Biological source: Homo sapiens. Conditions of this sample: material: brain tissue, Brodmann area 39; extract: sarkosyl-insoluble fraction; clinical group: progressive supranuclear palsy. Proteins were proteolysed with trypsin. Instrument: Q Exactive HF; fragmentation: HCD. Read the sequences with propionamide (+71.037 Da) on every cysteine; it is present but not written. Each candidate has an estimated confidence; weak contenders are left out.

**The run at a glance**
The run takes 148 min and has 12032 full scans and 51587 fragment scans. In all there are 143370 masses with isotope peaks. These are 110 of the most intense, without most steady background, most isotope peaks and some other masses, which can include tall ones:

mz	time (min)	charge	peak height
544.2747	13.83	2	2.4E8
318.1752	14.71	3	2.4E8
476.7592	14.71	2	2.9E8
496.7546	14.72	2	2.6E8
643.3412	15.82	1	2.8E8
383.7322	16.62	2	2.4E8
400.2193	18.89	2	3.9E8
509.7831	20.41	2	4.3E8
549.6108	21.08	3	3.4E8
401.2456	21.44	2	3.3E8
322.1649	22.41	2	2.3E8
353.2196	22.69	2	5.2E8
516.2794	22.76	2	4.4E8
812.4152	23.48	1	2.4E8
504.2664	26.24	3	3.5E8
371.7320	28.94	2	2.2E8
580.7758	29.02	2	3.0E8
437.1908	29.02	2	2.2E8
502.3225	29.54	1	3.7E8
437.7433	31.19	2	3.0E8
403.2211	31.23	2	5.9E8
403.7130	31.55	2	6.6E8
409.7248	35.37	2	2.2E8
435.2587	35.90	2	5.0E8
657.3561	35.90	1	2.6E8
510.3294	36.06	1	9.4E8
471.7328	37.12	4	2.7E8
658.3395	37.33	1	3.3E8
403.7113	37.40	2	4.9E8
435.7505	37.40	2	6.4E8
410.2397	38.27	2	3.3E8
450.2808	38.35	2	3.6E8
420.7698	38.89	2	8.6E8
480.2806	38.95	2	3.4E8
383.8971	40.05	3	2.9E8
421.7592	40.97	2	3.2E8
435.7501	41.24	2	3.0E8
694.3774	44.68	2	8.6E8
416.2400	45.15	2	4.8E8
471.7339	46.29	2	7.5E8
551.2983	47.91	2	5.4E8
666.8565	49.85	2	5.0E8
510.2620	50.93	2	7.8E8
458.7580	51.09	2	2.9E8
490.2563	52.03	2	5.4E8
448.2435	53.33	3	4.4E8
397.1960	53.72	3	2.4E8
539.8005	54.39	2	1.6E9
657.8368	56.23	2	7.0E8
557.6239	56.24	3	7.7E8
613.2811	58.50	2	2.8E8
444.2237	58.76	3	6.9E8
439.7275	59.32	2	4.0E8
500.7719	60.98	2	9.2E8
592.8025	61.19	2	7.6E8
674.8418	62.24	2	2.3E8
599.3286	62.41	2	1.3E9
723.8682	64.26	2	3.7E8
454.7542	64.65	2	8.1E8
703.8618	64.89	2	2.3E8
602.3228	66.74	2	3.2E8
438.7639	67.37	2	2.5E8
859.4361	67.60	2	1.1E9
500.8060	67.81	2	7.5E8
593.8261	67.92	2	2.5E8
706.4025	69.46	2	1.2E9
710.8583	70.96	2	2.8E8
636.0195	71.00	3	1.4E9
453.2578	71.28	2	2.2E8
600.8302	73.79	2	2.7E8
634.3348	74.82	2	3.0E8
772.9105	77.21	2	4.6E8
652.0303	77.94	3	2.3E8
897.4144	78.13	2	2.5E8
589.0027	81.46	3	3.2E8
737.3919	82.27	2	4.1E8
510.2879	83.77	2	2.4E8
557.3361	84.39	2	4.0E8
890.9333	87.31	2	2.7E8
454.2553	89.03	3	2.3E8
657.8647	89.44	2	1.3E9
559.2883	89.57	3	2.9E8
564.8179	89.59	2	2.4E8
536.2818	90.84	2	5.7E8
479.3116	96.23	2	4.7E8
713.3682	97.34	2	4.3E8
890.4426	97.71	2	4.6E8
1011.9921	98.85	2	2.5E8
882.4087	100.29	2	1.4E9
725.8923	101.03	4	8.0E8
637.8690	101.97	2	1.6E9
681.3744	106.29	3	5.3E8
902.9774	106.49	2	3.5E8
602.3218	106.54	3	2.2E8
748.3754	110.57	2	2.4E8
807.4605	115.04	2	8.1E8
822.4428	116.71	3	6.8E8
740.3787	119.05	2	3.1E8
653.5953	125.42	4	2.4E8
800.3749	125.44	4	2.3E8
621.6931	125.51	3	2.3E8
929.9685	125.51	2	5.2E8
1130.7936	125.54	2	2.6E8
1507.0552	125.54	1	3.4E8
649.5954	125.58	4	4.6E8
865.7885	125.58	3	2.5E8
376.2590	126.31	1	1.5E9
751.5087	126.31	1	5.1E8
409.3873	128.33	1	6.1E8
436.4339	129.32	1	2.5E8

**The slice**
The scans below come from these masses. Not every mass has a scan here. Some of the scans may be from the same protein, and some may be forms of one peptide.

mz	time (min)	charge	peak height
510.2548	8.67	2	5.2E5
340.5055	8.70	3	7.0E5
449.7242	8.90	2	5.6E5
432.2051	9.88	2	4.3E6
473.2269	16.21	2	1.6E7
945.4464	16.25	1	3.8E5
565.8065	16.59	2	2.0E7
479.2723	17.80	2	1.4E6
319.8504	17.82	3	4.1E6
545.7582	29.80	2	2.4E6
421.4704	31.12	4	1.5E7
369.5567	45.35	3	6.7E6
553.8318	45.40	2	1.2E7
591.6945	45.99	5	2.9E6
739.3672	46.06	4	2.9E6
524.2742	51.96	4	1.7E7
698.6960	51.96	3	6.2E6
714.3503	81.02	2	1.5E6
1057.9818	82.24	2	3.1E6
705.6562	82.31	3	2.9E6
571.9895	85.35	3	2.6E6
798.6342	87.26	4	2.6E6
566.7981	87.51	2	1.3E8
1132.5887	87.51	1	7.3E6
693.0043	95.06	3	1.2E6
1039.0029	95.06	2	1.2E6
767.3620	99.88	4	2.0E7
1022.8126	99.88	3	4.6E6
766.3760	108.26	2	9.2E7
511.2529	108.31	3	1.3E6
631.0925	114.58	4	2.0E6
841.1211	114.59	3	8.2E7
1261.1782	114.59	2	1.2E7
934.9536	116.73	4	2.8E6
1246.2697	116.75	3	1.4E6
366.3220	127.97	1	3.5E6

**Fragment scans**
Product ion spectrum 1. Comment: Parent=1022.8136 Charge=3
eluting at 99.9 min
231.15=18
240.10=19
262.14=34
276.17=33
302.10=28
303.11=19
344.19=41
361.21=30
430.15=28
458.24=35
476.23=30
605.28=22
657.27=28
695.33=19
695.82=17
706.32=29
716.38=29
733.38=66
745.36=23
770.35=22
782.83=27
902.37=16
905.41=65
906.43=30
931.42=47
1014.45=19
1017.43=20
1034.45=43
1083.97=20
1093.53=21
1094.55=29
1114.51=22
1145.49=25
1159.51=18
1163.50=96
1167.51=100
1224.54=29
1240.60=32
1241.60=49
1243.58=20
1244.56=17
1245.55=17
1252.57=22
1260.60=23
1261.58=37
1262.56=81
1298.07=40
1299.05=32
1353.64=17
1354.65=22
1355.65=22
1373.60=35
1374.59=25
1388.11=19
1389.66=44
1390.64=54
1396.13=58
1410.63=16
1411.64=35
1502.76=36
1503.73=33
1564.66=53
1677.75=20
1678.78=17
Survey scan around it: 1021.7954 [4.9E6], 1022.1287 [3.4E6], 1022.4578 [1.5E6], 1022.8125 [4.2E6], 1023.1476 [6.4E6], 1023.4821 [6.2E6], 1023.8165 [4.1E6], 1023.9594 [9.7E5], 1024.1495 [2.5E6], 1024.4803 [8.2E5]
Explained peaks: 262.14 = y2 | 276.17 = b2 | 302.10 = int EGD | 303.11 = int CQ | 344.19 = int FPV | 361.21 = y3 | 476.23 = y4 | 605.28 = y5 | 657.27 = int PATEEE | 695.33 = b12^2 | 695.82 = y12^2 | 716.38 = b6-NH3 | 733.38 = y6 | 782.83 = y13^2 | 905.41 = y8 | 1017.43 = y9-NH3 | 1034.45 = y9 | 1145.49 = y10-H2O | 1163.50 = y10 | 1167.51 = b20^2 | 1224.54 = y21^2 | 1243.58 = b11-NH3 | 1244.56 = y11-H2O | 1245.55 = y11-NH3 | 1260.60 = b11 | 1262.56 = y11 | 1298.07 = y22^2 | 1373.60 = y12-NH3 | 1389.66 = b12 | 1390.64 = y12 | 1396.13 = y24^2 | 1502.76 = b13 | 1564.66 = y13 | 1677.75 = y14
Candidate: KFPVFNPATEEELCQVEEGDKEDVDK (very strong)
From: Aldehyde dehydrogenase 1A1 (ALDH1A1, P00352)

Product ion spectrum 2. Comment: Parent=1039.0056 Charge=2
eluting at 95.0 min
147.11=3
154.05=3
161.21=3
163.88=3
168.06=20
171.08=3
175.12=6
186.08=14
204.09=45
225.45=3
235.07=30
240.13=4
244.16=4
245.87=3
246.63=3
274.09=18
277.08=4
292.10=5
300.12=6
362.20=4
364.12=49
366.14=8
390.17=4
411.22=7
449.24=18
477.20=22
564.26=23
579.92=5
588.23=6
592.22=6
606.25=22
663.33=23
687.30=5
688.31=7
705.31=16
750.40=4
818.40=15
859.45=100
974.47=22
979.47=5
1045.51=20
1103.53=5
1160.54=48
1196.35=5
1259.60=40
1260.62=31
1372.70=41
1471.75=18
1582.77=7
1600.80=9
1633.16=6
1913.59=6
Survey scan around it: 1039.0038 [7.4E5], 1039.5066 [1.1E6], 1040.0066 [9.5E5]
Explained peaks: 147.11 = y1 | 171.08 = b2-CH4SO | 235.07 = b2 | 277.08 = int M[+15.9949]E | 300.12 = b3-CH4SO | 362.20 = y3 | 364.12 = b3 | 390.17 = int M[+15.9949]EI | 449.24 = y4 | 477.20 = b4 | 564.26 = y5 | 588.23 = b5-H2O | 606.25 = b5 | 663.33 = y6 | 687.30 = b6-H2O | 705.31 = b6 | 818.40 = b7 | 859.45 = y8 | 974.47 = y9 | 1045.51 = y10 | 1103.53 = b10 | 1160.54 = y11 | 1259.60 = y12 | 1372.70 = y13 | 1471.75 = y14 | 1582.77 = y15-H2O | 1600.80 = y15
Candidate: SM[+15.9949]EIEVLVDADPVVDSSQK (very strong)
From: Cytosolic acyl coenzyme A thioester hydrolase (ACOT7, O00154)

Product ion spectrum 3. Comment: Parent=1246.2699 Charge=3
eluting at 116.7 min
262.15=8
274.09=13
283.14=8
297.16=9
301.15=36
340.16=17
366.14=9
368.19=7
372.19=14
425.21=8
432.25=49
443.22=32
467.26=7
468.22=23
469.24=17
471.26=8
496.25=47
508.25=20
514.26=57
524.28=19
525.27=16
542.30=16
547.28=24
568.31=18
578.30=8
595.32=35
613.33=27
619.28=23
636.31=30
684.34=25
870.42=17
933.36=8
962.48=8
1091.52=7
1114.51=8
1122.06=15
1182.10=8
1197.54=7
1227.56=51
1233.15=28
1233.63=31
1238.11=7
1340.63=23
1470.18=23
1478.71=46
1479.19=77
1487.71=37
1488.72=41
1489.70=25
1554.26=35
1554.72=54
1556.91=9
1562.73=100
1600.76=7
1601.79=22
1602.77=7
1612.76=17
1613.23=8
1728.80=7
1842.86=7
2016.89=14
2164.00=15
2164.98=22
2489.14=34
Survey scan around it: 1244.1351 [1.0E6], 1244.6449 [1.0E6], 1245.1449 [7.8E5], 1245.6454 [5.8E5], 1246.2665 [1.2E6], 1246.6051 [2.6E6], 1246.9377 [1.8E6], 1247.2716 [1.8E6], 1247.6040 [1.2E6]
Explained peaks: 262.15 = y2 | 283.14 = int APN | 297.16 = b4-H2O | 301.15 = int ATQ | 340.16 = int PNQ | 372.19 = int AATQ | 425.21 = b5-H2O | 432.25 = y4 | 443.22 = b5 | 468.22 = int PNQQ | 496.25 = b6-H2O | 508.25 = int PAPNQ | 514.26 = b6 | 547.28 = y5 | 595.32 = b7-H2O | 613.33 = b7 | 636.31 = int PAPNQQ | 684.34 = y6 | 870.42 = y7 | 1227.56 = y10 | 1340.63 = y11 | 1470.18 = y24-NH3^2 | 1478.71 = y24^2 | 1487.71 = y12 | 1488.72 = y12 M+1 | 1562.73 = y26^2 | 1600.76 = y13 | 1842.86 = y15 | 2164.00 = y17 | 2489.14 = y20
Candidate: AAATQAVPAPNQQPEVFCNQIFINNEWHDAVSR (very strong)
From: Aldehyde dehydrogenase, mitochondrial (ALDH2, P05091)

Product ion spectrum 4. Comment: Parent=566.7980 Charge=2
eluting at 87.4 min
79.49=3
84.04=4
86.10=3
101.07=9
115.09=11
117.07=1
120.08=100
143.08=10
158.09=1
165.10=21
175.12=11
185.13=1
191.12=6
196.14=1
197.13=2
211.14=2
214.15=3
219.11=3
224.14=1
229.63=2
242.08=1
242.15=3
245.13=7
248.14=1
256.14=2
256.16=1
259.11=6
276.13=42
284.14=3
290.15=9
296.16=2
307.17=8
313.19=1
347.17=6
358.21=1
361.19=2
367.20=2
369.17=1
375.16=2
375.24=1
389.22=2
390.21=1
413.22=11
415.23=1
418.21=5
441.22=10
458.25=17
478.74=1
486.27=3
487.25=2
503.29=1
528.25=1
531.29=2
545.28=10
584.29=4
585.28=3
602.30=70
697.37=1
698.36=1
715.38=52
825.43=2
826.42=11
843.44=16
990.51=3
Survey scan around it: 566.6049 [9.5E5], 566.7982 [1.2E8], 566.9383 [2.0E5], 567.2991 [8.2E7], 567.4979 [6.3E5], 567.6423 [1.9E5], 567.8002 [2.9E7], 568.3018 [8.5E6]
Explained peaks: 84.04 = imm Q-NH3 | 86.10 = imm L/I | 101.07 = imm Q | 115.09 = a2 | 120.08 = imm F | 143.08 = b2 | 158.09 = y1-NH3 | 175.12 = y1 | 191.12 = int AF-CO | 214.15 = int QL-CO | 219.11 = int AF | 242.15 = int QL | 248.14 = int FQ-CO | 256.14 = int PW-CO | 276.13 = int FQ | 284.14 = int PW | 290.15 = b3 | 347.17 = int AFQ | 361.19 = y2 | 389.22 = int FQL | 390.21 = a4 | 413.22 = y7-H2O^2 | 418.21 = b4 | 441.22 = y3-NH3 | 458.25 = y3 | 487.25 = y8-NH3^2 | 503.29 = a5 | 528.25 = y4-NH3 | 531.29 = b5 | 545.28 = y4 | 584.29 = y5-H2O | 602.30 = y5 | 697.37 = y6-H2O | 698.36 = y6-NH3 | 715.38 = y6 | 825.43 = y7-H2O | 826.42 = y7-NH3 | 843.44 = y7 | 990.51 = y8
Candidate: AAFQLGSPWR (very strong)
From: Aldehyde dehydrogenase, mitochondrial (ALDH2, P05091)

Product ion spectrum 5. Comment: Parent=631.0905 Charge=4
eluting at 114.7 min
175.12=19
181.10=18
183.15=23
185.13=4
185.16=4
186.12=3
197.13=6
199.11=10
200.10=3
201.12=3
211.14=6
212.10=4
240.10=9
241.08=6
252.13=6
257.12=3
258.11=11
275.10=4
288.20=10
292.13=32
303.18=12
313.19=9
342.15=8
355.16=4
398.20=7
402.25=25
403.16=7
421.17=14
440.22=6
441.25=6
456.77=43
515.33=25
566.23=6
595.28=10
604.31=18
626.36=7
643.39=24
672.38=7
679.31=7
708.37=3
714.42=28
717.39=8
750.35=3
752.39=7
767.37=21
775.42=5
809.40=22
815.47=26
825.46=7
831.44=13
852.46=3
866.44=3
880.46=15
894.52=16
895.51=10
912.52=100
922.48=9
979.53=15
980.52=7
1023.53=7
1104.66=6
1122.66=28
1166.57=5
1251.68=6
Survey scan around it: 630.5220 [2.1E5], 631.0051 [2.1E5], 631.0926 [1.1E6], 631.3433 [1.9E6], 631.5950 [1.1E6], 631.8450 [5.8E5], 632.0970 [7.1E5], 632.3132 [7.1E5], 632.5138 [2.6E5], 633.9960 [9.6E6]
Explained peaks: 175.12 = y1 | 181.10 = int PT-H2O | 183.15 = int PI-CO | 185.13 = b2 | 199.11 = int PT | 200.10 = int AQ | 211.14 = int PI | 240.10 = int QE-H2O | 257.12 = int QQ | 258.11 = int QE | 292.13 = int QY | 303.18 = y2 | 313.19 = b3 | 355.16 = int QEP | 398.20 = int PTAQ | 402.25 = y3 | 403.16 = int YQE-H2O | 421.17 = int YQE | 440.22 = int YYL | 441.25 = b4 | 456.77 = y8^2 | 515.33 = y4 | 604.31 = b5 | 626.36 = y11^2 | 643.39 = y5 | 714.42 = y6 | 750.35 = b6-NH3 | 767.37 = b6 | 815.47 = y7 | 852.46 = a7 | 880.46 = b7 | 894.52 = y8-H2O | 895.51 = y8-NH3 | 912.52 = y8 | 979.53 = b8 | 1104.66 = y10-H2O | 1122.66 = y10
Candidate: LAQQYYLVYQEPIPTAQLVQR (very strong)
From: Proteasome subunit alpha type-2 (PSMA2, P25787)

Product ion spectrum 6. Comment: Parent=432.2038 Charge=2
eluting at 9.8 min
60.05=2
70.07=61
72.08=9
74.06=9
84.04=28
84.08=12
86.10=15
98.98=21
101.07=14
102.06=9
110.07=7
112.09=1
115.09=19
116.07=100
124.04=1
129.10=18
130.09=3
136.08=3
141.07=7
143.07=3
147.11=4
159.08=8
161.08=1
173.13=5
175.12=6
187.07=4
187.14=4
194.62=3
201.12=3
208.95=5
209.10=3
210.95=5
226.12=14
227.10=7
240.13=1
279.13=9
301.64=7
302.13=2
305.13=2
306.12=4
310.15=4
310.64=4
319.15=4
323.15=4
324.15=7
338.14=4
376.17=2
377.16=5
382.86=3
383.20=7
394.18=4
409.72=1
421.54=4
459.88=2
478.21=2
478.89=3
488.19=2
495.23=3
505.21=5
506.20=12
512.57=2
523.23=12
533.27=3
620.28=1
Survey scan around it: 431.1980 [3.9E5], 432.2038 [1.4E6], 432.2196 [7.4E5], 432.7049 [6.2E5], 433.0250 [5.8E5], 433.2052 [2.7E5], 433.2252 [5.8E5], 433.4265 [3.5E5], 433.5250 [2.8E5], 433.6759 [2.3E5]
Explained peaks: 70.07 = imm P | 84.04 = imm E-H2O | 101.07 = a1 | 102.06 = imm E | 110.07 = imm H | 116.07 = y1 | 209.10 = int HA | 226.12 = y2-H2O | 227.10 = y2-NH3 | 301.64 = b6-H2O^2 | 302.13 = b6-NH3^2 | 305.13 = b3-H2O | 306.12 = b3-NH3 | 310.64 = b6^2 | 323.15 = b3 | 324.15 = y3-NH3 | 338.14 = int HAE | 376.17 = b4-H2O | 377.16 = b4-NH3 | 394.18 = b4 | 495.23 = a5 | 505.21 = b5-H2O | 506.20 = b5-NH3 | 523.23 = b5 | 620.28 = b6
Candidate: QGHAEPQP (very strong)
From: Cytosolic acyl coenzyme A thioester hydrolase (ACOT7, O00154)

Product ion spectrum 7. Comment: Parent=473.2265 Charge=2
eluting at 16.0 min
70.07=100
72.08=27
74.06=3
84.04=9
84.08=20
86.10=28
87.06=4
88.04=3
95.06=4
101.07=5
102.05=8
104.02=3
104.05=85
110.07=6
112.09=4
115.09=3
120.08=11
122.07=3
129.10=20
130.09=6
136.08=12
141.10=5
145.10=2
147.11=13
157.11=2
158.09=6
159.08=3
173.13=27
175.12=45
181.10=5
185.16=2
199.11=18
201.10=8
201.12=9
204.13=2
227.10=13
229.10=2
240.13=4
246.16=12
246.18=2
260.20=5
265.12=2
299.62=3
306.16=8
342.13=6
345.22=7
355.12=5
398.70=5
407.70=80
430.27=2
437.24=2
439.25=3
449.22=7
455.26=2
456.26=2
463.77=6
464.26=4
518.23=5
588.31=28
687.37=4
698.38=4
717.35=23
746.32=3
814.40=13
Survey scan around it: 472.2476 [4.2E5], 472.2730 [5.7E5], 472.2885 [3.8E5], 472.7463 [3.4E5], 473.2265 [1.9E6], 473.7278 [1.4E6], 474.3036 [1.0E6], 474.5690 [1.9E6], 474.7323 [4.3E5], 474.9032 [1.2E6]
Explained peaks: 70.07 = imm P | 72.08 = imm V | 84.04 = imm E-H2O | 88.04 = imm D | 101.07 = imm Q | 102.05 = imm E | 104.05 = imm M | 112.09 = imm R-NH3 | 157.11 = y1-H2O | 158.09 = y1-NH3 | 175.12 = y1 | 199.11 = int PE-CO | 201.10 = a2 | 227.10 = int PE | 229.10 = b2 | 246.16 = y2 | 342.13 = int PED | 345.22 = y3 | 398.70 = y7-H2O^2 | 407.70 = y7^2 | 456.26 = y4-NH3 | 588.31 = y5 | 717.35 = y6 | 814.40 = y7
Candidate: MPEDQVAR (very strong)
From: Neurofascin (NFASC, O94856)

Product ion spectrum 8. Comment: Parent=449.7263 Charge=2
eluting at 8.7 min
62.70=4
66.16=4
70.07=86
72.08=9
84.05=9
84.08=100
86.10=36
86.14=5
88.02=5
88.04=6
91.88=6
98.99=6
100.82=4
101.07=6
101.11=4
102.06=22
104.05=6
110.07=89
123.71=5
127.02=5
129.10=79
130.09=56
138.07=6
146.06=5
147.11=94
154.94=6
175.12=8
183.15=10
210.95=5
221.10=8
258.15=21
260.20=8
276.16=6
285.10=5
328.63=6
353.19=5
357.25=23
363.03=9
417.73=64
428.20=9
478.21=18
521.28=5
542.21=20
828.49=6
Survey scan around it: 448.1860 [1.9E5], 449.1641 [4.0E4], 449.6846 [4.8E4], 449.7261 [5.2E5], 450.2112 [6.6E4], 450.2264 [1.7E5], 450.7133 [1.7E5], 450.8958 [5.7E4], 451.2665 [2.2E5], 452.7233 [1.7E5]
Explained peaks: 70.07 = imm P | 84.05 = imm E-H2O | 84.08 = imm K-NH3 | 86.10 = imm L/I | 101.07 = imm Q | 101.11 = imm K | 102.06 = imm E | 104.05 = imm M | 110.07 = imm H | 129.10 = y1-H2O | 130.09 = y1-NH3 | 147.11 = y1 | 221.10 = b2-CH4SO | 260.20 = y2 | 285.10 = b2 | 357.25 = y3 | 417.73 = prec-CH4SO^2 | 478.21 = b4-CH4SO | 542.21 = b4
Candidate: HM[+15.9949]QEPLK (strong)
From: Microtubule-associated protein 1A (MAP1A, P78559)

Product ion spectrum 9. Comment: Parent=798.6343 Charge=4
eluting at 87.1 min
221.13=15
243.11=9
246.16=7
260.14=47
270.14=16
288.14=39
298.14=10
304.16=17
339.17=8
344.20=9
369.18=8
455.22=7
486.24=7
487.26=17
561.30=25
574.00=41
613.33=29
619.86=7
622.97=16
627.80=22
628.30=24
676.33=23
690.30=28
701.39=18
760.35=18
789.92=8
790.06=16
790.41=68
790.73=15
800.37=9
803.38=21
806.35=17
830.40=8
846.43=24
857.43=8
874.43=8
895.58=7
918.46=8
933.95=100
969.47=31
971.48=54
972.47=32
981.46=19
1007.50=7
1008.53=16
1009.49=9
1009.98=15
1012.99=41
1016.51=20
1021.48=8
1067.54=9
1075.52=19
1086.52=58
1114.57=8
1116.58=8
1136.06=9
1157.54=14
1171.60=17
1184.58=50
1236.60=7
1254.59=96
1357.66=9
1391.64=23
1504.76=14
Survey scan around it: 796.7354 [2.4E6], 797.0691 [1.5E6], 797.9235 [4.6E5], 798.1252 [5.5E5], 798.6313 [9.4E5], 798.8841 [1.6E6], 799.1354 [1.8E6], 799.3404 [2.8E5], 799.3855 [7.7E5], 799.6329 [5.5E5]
Explained peaks: 260.14 = a2 | 288.14 = b2 | 298.14 = int EPA | 304.16 = y2 | 344.20 = int PVF | 486.24 = y9^2 | 622.97 = y18^3 | 627.80 = y12^2 | 628.30 = y12^2 M+1 | 690.30 = y6 | 790.06 = y23^3 | 800.37 = b15-NH3^2 | 803.38 = y7 | 806.35 = b7-H2O | 874.43 = y8 | 933.95 = y18^2 | 969.47 = b18^2 | 971.48 = y9 | 1009.49 = b19-NH3^2 | 1012.99 = y20^2 | 1086.52 = y21^2 | 1136.06 = y22^2 | 1157.54 = y11 | 1184.58 = y23^2 | 1236.60 = y12-H2O | 1254.59 = b11 | 1391.64 = y13 | 1504.76 = y14
Candidate: LCSQYGTPVFSAPGHALHPGEPALGEAEER (very strong)
From: Microtubule-associated protein 1A (MAP1A, P78559)

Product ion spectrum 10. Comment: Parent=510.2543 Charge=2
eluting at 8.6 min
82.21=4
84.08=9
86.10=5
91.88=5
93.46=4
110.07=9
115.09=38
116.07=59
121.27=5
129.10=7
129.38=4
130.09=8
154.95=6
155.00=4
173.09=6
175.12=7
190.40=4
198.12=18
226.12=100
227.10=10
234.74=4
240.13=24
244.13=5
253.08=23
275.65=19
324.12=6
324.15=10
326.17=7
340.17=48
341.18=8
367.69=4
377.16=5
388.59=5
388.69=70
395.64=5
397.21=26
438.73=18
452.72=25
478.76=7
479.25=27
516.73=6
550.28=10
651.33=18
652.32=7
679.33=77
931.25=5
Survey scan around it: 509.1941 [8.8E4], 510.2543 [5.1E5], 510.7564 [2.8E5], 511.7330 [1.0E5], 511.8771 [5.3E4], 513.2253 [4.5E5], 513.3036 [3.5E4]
Against scan 6, the neutral mass is about 156.10 Da heavier. The peaks in common include that scan's y1. Shifted by that mass, divided by the ion's charge: that scan's b3 to 479.25 (b4 here), b4 to 550.28 (b5 here), b5 to 679.33 (b6 here), b6^2 to 388.69 (b7^2 here).
Explained peaks: 110.07 = imm H | 116.07 = y1 | 226.12 = y2-H2O | 227.10 = y2-NH3 | 240.13 = b4^2 | 244.13 = y2 | 275.65 = b5^2 | 324.15 = y3-NH3 | 340.17 = b6^2 | 341.18 = y3 | 388.69 = b7^2 | 452.72 = b8^2 | 479.25 = b4 | 550.28 = b5 | 651.33 = a6 | 679.33 = b6
Candidate: RQGHAEPQP (very strong)
From: Cytosolic acyl coenzyme A thioester hydrolase (ACOT7, O00154)

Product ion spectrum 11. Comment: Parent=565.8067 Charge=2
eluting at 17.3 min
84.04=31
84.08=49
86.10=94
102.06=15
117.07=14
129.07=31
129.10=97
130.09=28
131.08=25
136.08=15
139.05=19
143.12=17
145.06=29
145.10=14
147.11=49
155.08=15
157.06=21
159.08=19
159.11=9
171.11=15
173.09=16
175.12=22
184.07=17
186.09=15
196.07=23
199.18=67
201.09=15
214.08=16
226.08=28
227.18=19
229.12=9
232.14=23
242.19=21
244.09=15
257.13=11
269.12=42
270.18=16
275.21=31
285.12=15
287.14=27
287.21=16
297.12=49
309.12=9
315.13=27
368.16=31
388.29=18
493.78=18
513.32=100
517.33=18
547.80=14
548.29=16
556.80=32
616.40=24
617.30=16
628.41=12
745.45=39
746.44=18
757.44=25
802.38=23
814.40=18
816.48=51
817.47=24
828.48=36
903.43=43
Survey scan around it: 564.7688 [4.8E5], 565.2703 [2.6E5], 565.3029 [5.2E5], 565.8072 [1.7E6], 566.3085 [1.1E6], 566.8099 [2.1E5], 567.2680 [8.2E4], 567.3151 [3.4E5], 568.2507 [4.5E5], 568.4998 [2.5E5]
Explained peaks: 84.04 = imm E-H2O | 84.08 = imm K-NH3 | 86.10 = imm L/I | 102.06 = imm E | 129.10 = y1-H2O | 130.09 = y1-NH3 | 147.11 = y1 | 242.19 = y2-H2O | 257.13 = b3 | 368.16 = b4-H2O | 556.80 = prec-H2O^2 | 616.40 = y5 | 745.45 = y6
Candidate: QAGEEEKVLK (strong)
From: ATP-binding cassette sub-family F member 1 (ABCF1, Q8NE71)

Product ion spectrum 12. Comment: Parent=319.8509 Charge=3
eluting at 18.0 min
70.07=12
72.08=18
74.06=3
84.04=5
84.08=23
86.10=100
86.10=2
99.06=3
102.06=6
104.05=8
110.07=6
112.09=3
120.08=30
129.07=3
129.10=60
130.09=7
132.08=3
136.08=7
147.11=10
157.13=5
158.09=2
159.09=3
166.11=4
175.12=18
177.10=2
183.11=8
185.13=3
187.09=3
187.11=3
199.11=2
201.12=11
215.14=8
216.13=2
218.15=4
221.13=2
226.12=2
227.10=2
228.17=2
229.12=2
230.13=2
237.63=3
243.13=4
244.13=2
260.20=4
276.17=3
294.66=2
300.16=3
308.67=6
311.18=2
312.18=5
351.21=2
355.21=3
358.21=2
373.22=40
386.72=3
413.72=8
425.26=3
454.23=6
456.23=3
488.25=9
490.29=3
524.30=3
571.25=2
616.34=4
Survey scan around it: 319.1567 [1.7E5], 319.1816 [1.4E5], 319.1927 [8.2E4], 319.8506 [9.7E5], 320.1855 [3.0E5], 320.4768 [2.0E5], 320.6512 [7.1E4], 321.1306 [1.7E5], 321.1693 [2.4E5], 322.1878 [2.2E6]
Explained peaks: 70.07 = imm P | 72.08 = imm V | 74.06 = imm T | 84.04 = imm E-H2O | 84.08 = imm K-NH3 | 86.10 = imm L/I | 102.06 = imm E | 112.09 = imm R-NH3 | 158.09 = y1-NH3 | 175.12 = y1 | 187.11 = y3^2 | 199.11 = int PT | 201.12 = int EV-CO | 215.14 = a2 | 216.13 = int KD-CO | 228.17 = int VK | 229.12 = int EV | 243.13 = b2 | 244.13 = int KD | 276.17 = y2 | 300.16 = y5-NH3^2 | 308.67 = y5^2 | 355.21 = y3-H2O | 358.21 = y6^2 | 373.22 = y3 | 413.72 = y7-H2O^2 | 488.25 = y4 | 616.34 = y5
Candidate: LEVKDPTR (very strong)
From: Neurofascin (NFASC, O94856)

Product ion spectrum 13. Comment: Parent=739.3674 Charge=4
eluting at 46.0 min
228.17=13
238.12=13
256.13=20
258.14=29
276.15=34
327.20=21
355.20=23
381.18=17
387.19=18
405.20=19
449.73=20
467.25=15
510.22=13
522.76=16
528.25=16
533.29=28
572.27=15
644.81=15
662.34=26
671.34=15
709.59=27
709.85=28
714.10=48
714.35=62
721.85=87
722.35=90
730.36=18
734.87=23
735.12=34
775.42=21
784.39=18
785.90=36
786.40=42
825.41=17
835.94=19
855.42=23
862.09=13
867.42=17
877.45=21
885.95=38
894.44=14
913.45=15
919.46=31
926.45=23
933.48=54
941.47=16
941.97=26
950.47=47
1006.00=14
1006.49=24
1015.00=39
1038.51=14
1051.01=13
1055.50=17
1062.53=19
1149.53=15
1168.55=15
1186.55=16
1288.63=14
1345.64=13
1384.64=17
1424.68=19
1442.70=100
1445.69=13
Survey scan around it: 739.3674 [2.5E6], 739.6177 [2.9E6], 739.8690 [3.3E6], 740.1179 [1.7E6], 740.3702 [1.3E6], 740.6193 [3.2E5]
Explained peaks: 228.17 = int VK | 238.12 = b3-H2O | 256.13 = b3 | 258.14 = y2-H2O | 276.15 = y2 | 327.20 = a4 | 355.20 = b4 | 381.18 = int PGPE | 387.19 = y3-H2O | 405.20 = y3 | 467.25 = y8^2 | 510.22 = int PGPEE | 522.76 = y9-H2O^2 | 528.25 = b11^2 | 533.29 = y4 | 644.81 = y11^2 | 662.34 = y5 | 714.10 = y27^4 | 714.35 = y27^4 M+1 | 721.85 = y13^2 | 722.35 = y13^2 M+1 | 734.87 = prec-H2O^4 | 735.12 = prec-NH3^4 | 775.42 = y6 | 784.39 = b8 | 785.90 = y14^2 | 786.40 = y14^2 M+1 | 825.41 = b17-NH3^2 | 855.42 = b9 | 867.42 = y24^3 | 877.45 = y16-NH3^2 | 885.95 = y16^2 | 919.46 = y26^3 | 926.45 = b10 | 933.48 = y8 | 941.47 = y17-H2O^2 | 941.97 = y17-NH3^2 | 950.47 = y17^2 | 1006.00 = y18-H2O^2 | 1006.49 = y18-NH3^2 | 1015.00 = y18^2 | 1055.50 = b11 | 1062.53 = y9 | 1288.63 = y11 | 1345.64 = y12 | 1384.64 = b14 | 1424.68 = y13-H2O | 1442.70 = y13
Candidate: TPGVGKEDAAEETVKPGPEEGTLEKEEK (very strong)
From: Microtubule-associated protein 1A (MAP1A, P78559)

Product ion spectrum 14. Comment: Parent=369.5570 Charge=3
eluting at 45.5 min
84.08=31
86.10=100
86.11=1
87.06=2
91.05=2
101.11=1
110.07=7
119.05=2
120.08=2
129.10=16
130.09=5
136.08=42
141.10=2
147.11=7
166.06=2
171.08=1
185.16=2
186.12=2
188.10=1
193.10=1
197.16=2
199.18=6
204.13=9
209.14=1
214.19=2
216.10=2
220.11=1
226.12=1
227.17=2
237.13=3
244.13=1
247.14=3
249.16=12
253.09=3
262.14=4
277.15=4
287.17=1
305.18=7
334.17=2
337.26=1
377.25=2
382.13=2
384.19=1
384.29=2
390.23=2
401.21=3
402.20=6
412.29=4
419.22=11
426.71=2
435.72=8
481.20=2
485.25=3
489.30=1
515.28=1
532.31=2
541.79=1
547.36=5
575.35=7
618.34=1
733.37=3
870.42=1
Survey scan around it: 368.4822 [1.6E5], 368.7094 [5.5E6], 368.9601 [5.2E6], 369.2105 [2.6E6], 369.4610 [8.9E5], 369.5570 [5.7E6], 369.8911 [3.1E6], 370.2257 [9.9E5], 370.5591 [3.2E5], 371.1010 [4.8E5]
Explained peaks: 84.08 = imm K-NH3 | 86.10 = imm L/I | 87.06 = imm N | 101.11 = a1 | 129.10 = y1-H2O | 130.09 = y1-NH3 | 136.08 = imm Y | 147.11 = y1 | 186.12 = y2-H2O | 188.10 = int NT-CO | 204.13 = y2 | 214.19 = a2 | 216.10 = int NT | 249.16 = int YI-CO | 277.15 = int YI | 287.17 = y3-H2O | 305.18 = y3 | 334.17 = int LGY | 337.26 = b3-H2O | 384.29 = a4 | 401.21 = y4-H2O | 402.20 = y4-NH3 | 412.29 = b4 | 419.22 = y4 | 515.28 = y5-NH3 | 532.31 = y5 | 547.36 = a5 | 575.35 = b5
Candidate: KILGYINTGK (very strong)
From: Aldehyde dehydrogenase, mitochondrial (ALDH2, P05091)
Apparently also in the isolation window: IIYIVHDEVKDK, 4+, precursor 368.71. Ions: 227.17 = b2 | 262.14 = y2 | 390.23 = b3 | 489.30 = y4 | 618.34 = y5 | 733.37 = y6 | 870.42 = y7

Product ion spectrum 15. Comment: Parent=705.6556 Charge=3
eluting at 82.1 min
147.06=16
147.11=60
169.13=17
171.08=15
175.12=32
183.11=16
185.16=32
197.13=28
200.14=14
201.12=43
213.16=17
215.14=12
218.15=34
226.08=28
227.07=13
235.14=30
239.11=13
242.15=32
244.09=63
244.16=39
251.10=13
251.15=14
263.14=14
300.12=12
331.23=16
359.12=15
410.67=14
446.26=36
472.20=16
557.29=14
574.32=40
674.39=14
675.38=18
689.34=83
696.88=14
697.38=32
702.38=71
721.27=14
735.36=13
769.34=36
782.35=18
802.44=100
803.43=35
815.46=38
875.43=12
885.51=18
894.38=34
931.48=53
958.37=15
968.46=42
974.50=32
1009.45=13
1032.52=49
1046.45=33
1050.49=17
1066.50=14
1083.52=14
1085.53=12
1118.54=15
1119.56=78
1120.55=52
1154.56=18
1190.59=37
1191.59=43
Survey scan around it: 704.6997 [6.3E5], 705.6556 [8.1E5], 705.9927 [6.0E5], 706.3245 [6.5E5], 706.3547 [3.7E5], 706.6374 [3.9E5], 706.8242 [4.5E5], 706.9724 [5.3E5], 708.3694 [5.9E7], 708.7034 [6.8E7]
Explained peaks: 147.11 = y1 | 200.14 = y2-H2O | 201.12 = y2-NH3 | 218.15 = y2 | 226.08 = b2-H2O | 227.07 = b2-NH3 | 244.09 = b2 | 251.10 = int SY | 331.23 = y3 | 359.12 = int DQD | 446.26 = y4 | 472.20 = int LDQD | 557.29 = y5-NH3 | 574.32 = y5 | 689.34 = y6 | 802.44 = y7 | 931.48 = y8 | 1032.52 = y9 | 1119.56 = y10 | 1190.59 = y11 | 1191.59 = y11 M+1
Candidate: DQGSYTCVASTELDQDLAK (very strong)
From: Neurofascin (NFASC, O94856)

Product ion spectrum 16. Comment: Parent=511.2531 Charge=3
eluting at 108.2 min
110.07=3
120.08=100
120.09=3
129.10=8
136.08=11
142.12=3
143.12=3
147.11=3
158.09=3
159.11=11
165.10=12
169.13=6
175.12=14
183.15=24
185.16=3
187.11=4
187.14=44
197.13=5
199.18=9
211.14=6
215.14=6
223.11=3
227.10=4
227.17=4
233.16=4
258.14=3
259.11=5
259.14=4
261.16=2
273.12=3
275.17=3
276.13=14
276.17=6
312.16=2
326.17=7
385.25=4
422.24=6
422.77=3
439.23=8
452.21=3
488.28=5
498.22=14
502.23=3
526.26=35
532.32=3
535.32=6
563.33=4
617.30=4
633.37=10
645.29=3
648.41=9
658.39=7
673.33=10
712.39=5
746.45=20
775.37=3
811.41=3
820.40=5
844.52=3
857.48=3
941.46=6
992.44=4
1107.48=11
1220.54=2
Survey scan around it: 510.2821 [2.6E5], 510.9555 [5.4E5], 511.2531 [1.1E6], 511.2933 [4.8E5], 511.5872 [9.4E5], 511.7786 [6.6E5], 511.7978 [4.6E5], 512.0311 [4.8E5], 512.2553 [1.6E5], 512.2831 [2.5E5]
Explained peaks: 120.08 = imm F | 136.08 = imm Y | 158.09 = y1-NH3 | 175.12 = y1 | 183.15 = int IP-CO | 187.14 = a2 | 197.13 = b2-H2O | 211.14 = int IP | 215.14 = b2 | 259.14 = y2-NH3 | 276.17 = y2 | 326.17 = int PID | 439.23 = y3 | 498.22 = int PIDGD | 526.26 = y4 | 645.29 = int PIDGDF | 673.33 = y5 | 820.40 = y6 | 992.44 = y8 | 1107.48 = y9
Candidate: TIPIDGDFFSYTR (very strong)
From: Aldehyde dehydrogenase, mitochondrial (ALDH2, P05091)
Apparently also in the isolation window: FQLTFPLR, 2+, precursor 511.29. Ions: 276.13 = b2 | 385.25 = y3 | 532.32 = y4 | 633.37 = y5 | 746.45 = y6

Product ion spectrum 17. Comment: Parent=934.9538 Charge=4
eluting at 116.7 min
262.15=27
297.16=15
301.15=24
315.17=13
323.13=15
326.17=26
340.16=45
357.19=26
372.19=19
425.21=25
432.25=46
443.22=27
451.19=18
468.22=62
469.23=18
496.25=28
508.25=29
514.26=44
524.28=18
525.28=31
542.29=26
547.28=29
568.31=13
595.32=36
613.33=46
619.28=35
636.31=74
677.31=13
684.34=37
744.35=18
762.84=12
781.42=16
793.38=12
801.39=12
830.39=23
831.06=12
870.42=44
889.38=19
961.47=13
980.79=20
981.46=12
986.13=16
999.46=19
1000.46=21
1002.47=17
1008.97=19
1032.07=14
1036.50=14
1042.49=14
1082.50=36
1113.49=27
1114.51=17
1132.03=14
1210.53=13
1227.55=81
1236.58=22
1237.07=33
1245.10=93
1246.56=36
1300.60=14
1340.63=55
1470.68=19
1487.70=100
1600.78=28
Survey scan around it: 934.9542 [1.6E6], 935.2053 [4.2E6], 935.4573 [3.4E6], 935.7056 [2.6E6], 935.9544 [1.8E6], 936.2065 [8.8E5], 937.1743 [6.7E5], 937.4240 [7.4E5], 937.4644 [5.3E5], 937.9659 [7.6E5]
The same neutral mass as scan 3, in a different charge state and at about the same time. Recurring here: that scan's y4, y5, y6, y7, y10, y11, y12 and y13.
Explained peaks: 262.15 = y2 | 297.16 = b4-H2O | 301.15 = int ATQ | 315.17 = b4 | 326.17 = int PEV | 340.16 = int PNQ | 372.19 = int AATQ | 425.21 = b5-H2O | 432.25 = y4 | 443.22 = b5 | 468.22 = int PNQQ | 496.25 = b6-H2O | 508.25 = int PAPNQ | 514.26 = b6 | 547.28 = y5 | 595.32 = b7-H2O | 613.33 = b7 | 636.31 = int PAPNQQ | 684.34 = y6 | 744.35 = y12^2 | 781.42 = b9 | 830.39 = y20^3 | 870.42 = y7 | 986.13 = y24^3 | 999.46 = y8 | 1000.46 = y16-NH3^2 | 1008.97 = y16^2 | 1082.50 = y17^2 | 1132.03 = y18^2 | 1210.53 = y10-NH3 | 1227.55 = y10 | 1236.58 = y20-NH3^2 | 1245.10 = y20^2 | 1300.60 = y21-NH3^2 | 1340.63 = y11 | 1470.68 = y12-NH3 | 1487.70 = y12 | 1600.78 = y13
Candidate: AAATQAVPAPNQQPEVFCNQIFINNEWHDAVSR (very strong)
From: Aldehyde dehydrogenase, mitochondrial (ALDH2, P05091)

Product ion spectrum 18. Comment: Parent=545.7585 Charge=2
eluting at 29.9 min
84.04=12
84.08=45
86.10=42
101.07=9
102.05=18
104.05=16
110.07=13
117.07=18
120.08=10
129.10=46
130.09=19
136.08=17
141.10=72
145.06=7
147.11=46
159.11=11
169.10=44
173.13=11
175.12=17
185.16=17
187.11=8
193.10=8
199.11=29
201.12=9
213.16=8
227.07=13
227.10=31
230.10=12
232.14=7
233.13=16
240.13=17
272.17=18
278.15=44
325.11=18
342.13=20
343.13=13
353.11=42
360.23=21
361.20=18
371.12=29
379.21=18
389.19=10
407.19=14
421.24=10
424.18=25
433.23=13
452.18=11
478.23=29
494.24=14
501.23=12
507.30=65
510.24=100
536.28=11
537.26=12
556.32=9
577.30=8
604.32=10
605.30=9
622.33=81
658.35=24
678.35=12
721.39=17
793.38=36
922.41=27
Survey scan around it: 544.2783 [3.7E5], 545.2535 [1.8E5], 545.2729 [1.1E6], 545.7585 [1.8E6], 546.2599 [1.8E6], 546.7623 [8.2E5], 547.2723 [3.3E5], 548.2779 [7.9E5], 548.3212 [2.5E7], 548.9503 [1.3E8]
Explained peaks: 84.04 = imm E-H2O | 84.08 = imm K-NH3 | 102.05 = imm E | 104.05 = imm M | 129.10 = y1-H2O | 130.09 = y1-NH3 | 141.10 = a2 | 147.11 = y1 | 169.10 = b2 | 278.15 = y2 | 342.13 = int PED | 389.19 = y3-H2O | 407.19 = y3 | 478.23 = y4 | 501.23 = y9-H2O^2 | 510.24 = y9^2 | 577.30 = y5 | 678.35 = y6 | 793.38 = y7 | 922.41 = y8
Candidate: APEDTVAEMK (very strong)
From: Microtubule-associated protein 1A (MAP1A, P78559)

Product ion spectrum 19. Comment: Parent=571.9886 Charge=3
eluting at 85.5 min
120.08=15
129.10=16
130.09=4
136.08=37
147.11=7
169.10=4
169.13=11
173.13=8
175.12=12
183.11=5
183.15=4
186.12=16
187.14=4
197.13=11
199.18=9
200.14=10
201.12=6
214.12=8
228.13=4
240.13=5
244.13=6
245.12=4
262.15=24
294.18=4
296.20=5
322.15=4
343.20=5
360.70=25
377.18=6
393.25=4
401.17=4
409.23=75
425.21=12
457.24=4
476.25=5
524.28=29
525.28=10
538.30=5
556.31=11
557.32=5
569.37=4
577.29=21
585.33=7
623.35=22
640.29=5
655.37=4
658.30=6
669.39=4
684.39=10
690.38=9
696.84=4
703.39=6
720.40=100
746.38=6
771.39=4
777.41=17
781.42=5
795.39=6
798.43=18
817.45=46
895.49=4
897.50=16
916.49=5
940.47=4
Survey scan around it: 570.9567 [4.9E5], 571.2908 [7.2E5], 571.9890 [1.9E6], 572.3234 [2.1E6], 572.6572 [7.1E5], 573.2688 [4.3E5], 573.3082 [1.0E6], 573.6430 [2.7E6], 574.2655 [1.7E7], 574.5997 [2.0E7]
Explained peaks: 136.08 = imm Y | 169.13 = int VP-CO | 175.12 = y1 | 186.12 = a2 | 197.13 = int VP | 214.12 = b2 | 244.13 = int DK | 245.12 = y2-NH3 | 262.15 = y2 | 294.18 = int VPP | 296.20 = int PVV | 343.20 = int VDK | 360.70 = y6^2 | 393.25 = int VPPV | 409.23 = y7^2 | 425.21 = y3 | 457.24 = b4 | 524.28 = y4 | 538.30 = b5-H2O | 556.31 = b5 | 623.35 = y5 | 669.39 = b6 | 720.40 = y6 | 798.43 = b7 | 817.45 = y7 | 897.50 = b8
Candidate: NVDKVLEVPPVVYSR (very strong)
From: Cytosolic acyl coenzyme A thioester hydrolase (ACOT7, O00154)

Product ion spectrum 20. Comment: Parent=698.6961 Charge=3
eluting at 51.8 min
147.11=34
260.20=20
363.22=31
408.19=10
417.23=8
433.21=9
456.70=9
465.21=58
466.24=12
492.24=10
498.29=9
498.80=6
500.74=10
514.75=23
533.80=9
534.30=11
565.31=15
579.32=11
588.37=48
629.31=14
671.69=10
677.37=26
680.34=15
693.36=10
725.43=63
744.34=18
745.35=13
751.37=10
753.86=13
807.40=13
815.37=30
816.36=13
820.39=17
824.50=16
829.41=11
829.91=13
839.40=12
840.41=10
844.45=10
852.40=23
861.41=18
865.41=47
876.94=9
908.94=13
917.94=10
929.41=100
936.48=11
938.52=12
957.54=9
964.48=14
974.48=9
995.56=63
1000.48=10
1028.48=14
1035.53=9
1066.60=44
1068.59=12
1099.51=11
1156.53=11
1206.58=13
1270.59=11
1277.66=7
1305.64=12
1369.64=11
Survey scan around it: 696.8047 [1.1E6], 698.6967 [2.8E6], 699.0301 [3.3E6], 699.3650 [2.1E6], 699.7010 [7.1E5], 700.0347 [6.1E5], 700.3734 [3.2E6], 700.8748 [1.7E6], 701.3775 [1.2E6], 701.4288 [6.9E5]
Explained peaks: 147.11 = y1 | 260.20 = y2 | 363.22 = y7^2 | 408.19 = b7^2 | 417.23 = b3 | 456.70 = b8-NH3^2 | 465.21 = b8^2 | 498.29 = y10^2 | 514.75 = b9^2 | 533.80 = y11^2 | 534.30 = y11^2 M+1 | 565.31 = b5-CH4SO | 588.37 = y6 | 629.31 = b5 | 677.37 = prec-CH4SO^3 | 680.34 = b6-CH4SO | 725.43 = y7 | 744.34 = b6 | 745.35 = b14-NH3^2 | 751.37 = b7-CH4SO | 753.86 = b14^2 | 815.37 = b7 | 824.50 = y8 | 852.40 = b17-H2O^2 | 861.41 = b17^2 | 865.41 = b8-CH4SO | 908.94 = b18-H2O^2 | 917.94 = b18^2 | 929.41 = b8 | 964.48 = b9-CH4SO | 974.48 = b19^2 | 995.56 = y10 | 1000.48 = a9 | 1028.48 = b9 | 1066.60 = y11 | 1099.51 = b10 | 1156.53 = b11 | 1206.58 = b12-CH4SO | 1270.59 = b12 | 1305.64 = b13-CH4SO | 1369.64 = b13
Candidate: IM[+15.9949]RPDDANVAGNVHGGTILK (very strong)
From: Cytosolic acyl coenzyme A thioester hydrolase (ACOT7, O00154)

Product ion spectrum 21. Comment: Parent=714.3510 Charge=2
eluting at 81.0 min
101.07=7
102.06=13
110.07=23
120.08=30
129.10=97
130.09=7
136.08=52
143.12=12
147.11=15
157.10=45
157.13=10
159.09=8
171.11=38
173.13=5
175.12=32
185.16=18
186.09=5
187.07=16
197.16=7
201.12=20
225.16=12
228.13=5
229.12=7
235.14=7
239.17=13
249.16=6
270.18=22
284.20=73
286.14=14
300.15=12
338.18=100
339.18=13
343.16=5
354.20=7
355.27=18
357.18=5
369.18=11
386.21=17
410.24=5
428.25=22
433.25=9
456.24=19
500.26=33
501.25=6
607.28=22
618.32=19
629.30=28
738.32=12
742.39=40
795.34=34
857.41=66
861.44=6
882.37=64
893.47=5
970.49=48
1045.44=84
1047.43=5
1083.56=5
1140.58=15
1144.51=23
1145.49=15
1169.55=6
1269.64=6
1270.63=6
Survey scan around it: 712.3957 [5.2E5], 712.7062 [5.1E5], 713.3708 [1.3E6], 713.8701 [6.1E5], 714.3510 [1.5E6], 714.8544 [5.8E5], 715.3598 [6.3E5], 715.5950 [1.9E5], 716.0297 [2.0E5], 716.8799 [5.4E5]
Explained peaks: 136.08 = imm Y | 143.12 = a2 | 171.11 = b2 | 175.12 = y1 | 270.18 = int GLV | 284.20 = b3 | 338.18 = y2 | 433.25 = int GLVY | 607.28 = y5 | 629.30 = y11^2 | 738.32 = y6 | 795.34 = y7 | 882.37 = y8 | 1045.44 = y9 | 1144.51 = y10
Candidate: IGLVYSGMGPDYR (very strong)
From: Proteasome subunit alpha type-2 (PSMA2, P25787)

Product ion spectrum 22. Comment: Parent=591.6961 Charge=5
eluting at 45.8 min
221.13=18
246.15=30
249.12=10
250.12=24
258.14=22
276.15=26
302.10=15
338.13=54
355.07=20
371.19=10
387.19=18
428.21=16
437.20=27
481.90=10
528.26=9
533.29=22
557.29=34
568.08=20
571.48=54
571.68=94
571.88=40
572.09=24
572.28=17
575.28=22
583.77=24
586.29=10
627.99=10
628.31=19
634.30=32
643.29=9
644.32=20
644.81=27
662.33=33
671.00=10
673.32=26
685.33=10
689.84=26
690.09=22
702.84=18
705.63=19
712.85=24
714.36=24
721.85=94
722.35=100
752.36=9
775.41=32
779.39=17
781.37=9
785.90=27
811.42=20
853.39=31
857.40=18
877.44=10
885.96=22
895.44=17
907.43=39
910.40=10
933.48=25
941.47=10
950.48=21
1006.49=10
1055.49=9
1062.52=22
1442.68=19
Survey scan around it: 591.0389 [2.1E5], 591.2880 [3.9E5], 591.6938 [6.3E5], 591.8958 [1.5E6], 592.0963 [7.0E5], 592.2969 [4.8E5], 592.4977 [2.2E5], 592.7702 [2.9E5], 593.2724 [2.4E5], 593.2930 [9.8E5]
The same neutral mass as scan 13, at another charge and at about the same time. Shared peaks include scan 13's y8, y9, y11^2, y13, y13^2, y14^2, y16^2 and y17^2.
Explained peaks: 258.14 = y2-H2O | 276.15 = y2 | 387.19 = y3-H2O | 428.21 = b9^2 | 528.26 = b11^2 | 533.29 = y4 | 557.29 = y15^3 | 571.48 = y27^5 | 571.68 = y27^5 M+1 | 571.88 = y27^5 M+2 | 572.09 = y27^5 M+3 | 583.77 = b12-H2O^2 | 643.29 = b13^2 | 644.32 = y5-H2O | 644.81 = y11^2 | 662.33 = y5 | 673.32 = y12^2 | 712.85 = y13-H2O^2 | 721.85 = y13^2 | 722.35 = y13^2 M+1 | 775.41 = y6 | 785.90 = y14^2 | 877.44 = y16-NH3^2 | 885.96 = y16^2 | 933.48 = y8 | 941.47 = y17-H2O^2 | 950.48 = y17^2 | 1006.49 = y18-NH3^2 | 1055.49 = b11 | 1062.52 = y9 | 1442.68 = y13
Candidate: TPGVGKEDAAEETVKPGPEEGTLEKEEK (very strong)
From: Microtubule-associated protein 1A (MAP1A, P78559)

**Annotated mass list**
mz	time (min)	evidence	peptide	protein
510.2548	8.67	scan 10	RQGHAEPQP	ACOT7
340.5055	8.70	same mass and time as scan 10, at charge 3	RQGHAEPQP	ACOT7
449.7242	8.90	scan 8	HM[+15.9949]QEPLK	MAP1A
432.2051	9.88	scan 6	QGHAEPQP	ACOT7
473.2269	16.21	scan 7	MPEDQVAR	NFASC
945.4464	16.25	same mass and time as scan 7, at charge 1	MPEDQVAR	NFASC
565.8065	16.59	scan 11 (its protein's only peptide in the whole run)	QAGEEEKVLK	ABCF1 (rests on one peptide)
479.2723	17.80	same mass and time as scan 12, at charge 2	LEVKDPTR	NFASC
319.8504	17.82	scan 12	LEVKDPTR	NFASC
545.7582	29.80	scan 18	APEDTVAEMK	MAP1A
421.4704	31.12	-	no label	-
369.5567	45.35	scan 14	KILGYINTGK	ALDH2
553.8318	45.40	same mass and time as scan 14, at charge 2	KILGYINTGK	ALDH2
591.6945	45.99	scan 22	TPGVGKEDAAEETVKPGPEEGTLEKEEK	MAP1A
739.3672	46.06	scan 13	TPGVGKEDAAEETVKPGPEEGTLEKEEK	MAP1A
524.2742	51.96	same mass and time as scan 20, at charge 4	IM[+15.9949]RPDDANVAGNVHGGTILK	ACOT7
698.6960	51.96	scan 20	IM[+15.9949]RPDDANVAGNVHGGTILK	ACOT7
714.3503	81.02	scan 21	IGLVYSGMGPDYR	PSMA2
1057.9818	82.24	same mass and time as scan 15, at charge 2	DQGSYTCVASTELDQDLAK	NFASC
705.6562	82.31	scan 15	DQGSYTCVASTELDQDLAK	NFASC
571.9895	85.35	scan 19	NVDKVLEVPPVVYSR	ACOT7
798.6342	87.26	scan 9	LCSQYGTPVFSAPGHALHPGEPALGEAEER	MAP1A
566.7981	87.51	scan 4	AAFQLGSPWR	ALDH2
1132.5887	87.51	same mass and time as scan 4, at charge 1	AAFQLGSPWR	ALDH2
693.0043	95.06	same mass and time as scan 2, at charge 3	SM[+15.9949]EIEVLVDADPVVDSSQK	ACOT7
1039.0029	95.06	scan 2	SM[+15.9949]EIEVLVDADPVVDSSQK	ACOT7
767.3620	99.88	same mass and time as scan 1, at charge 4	KFPVFNPATEEELCQVEEGDKEDVDK	ALDH1A1
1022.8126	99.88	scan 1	KFPVFNPATEEELCQVEEGDKEDVDK	ALDH1A1
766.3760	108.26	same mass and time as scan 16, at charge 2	TIPIDGDFFSYTR	ALDH2
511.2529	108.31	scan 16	TIPIDGDFFSYTR	ALDH2
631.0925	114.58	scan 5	LAQQYYLVYQEPIPTAQLVQR	PSMA2
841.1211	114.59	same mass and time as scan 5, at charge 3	LAQQYYLVYQEPIPTAQLVQR	PSMA2
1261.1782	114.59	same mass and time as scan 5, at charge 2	LAQQYYLVYQEPIPTAQLVQR	PSMA2
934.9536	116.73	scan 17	AAATQAVPAPNQQPEVFCNQIFINNEWHDAVSR	ALDH2
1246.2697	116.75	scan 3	AAATQAVPAPNQQPEVFCNQIFINNEWHDAVSR	ALDH2
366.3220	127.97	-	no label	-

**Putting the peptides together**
- Scans 2, 6, 10, 19 and 20: 5 peptides of Cytosolic acyl coenzyme A thioester hydrolase (ACOT7, O00154). These scans cover residues 59-78, 169-183, 303-321 and 372-380 of its 380 residues.
- Scans 3, 4, 14, 16 and 17: 4 peptides of Aldehyde dehydrogenase, mitochondrial (ALDH2, P05091). These scans cover residues 19-51, 85-94, 160-172 and 369-378 of its 517 residues.
- Scans 5 and 21: 2 peptides of Proteasome subunit alpha type-2 (PSMA2, P25787). These scans cover residues 72-84 and 93-113 of its 234 residues.
- Scans 7, 12 and 15: 3 peptides of Neurofascin (NFASC, O94856). These scans cover residues 516-523, 527-534 and 586-604 of its 1347 residues.
- Scans 8, 9, 13, 18 and 22: 4 peptides of Microtubule-associated protein 1A (MAP1A, P78559). These scans cover residues 684-690, 954-983, 1036-1063 and 1510-1519 of its 2803 residues.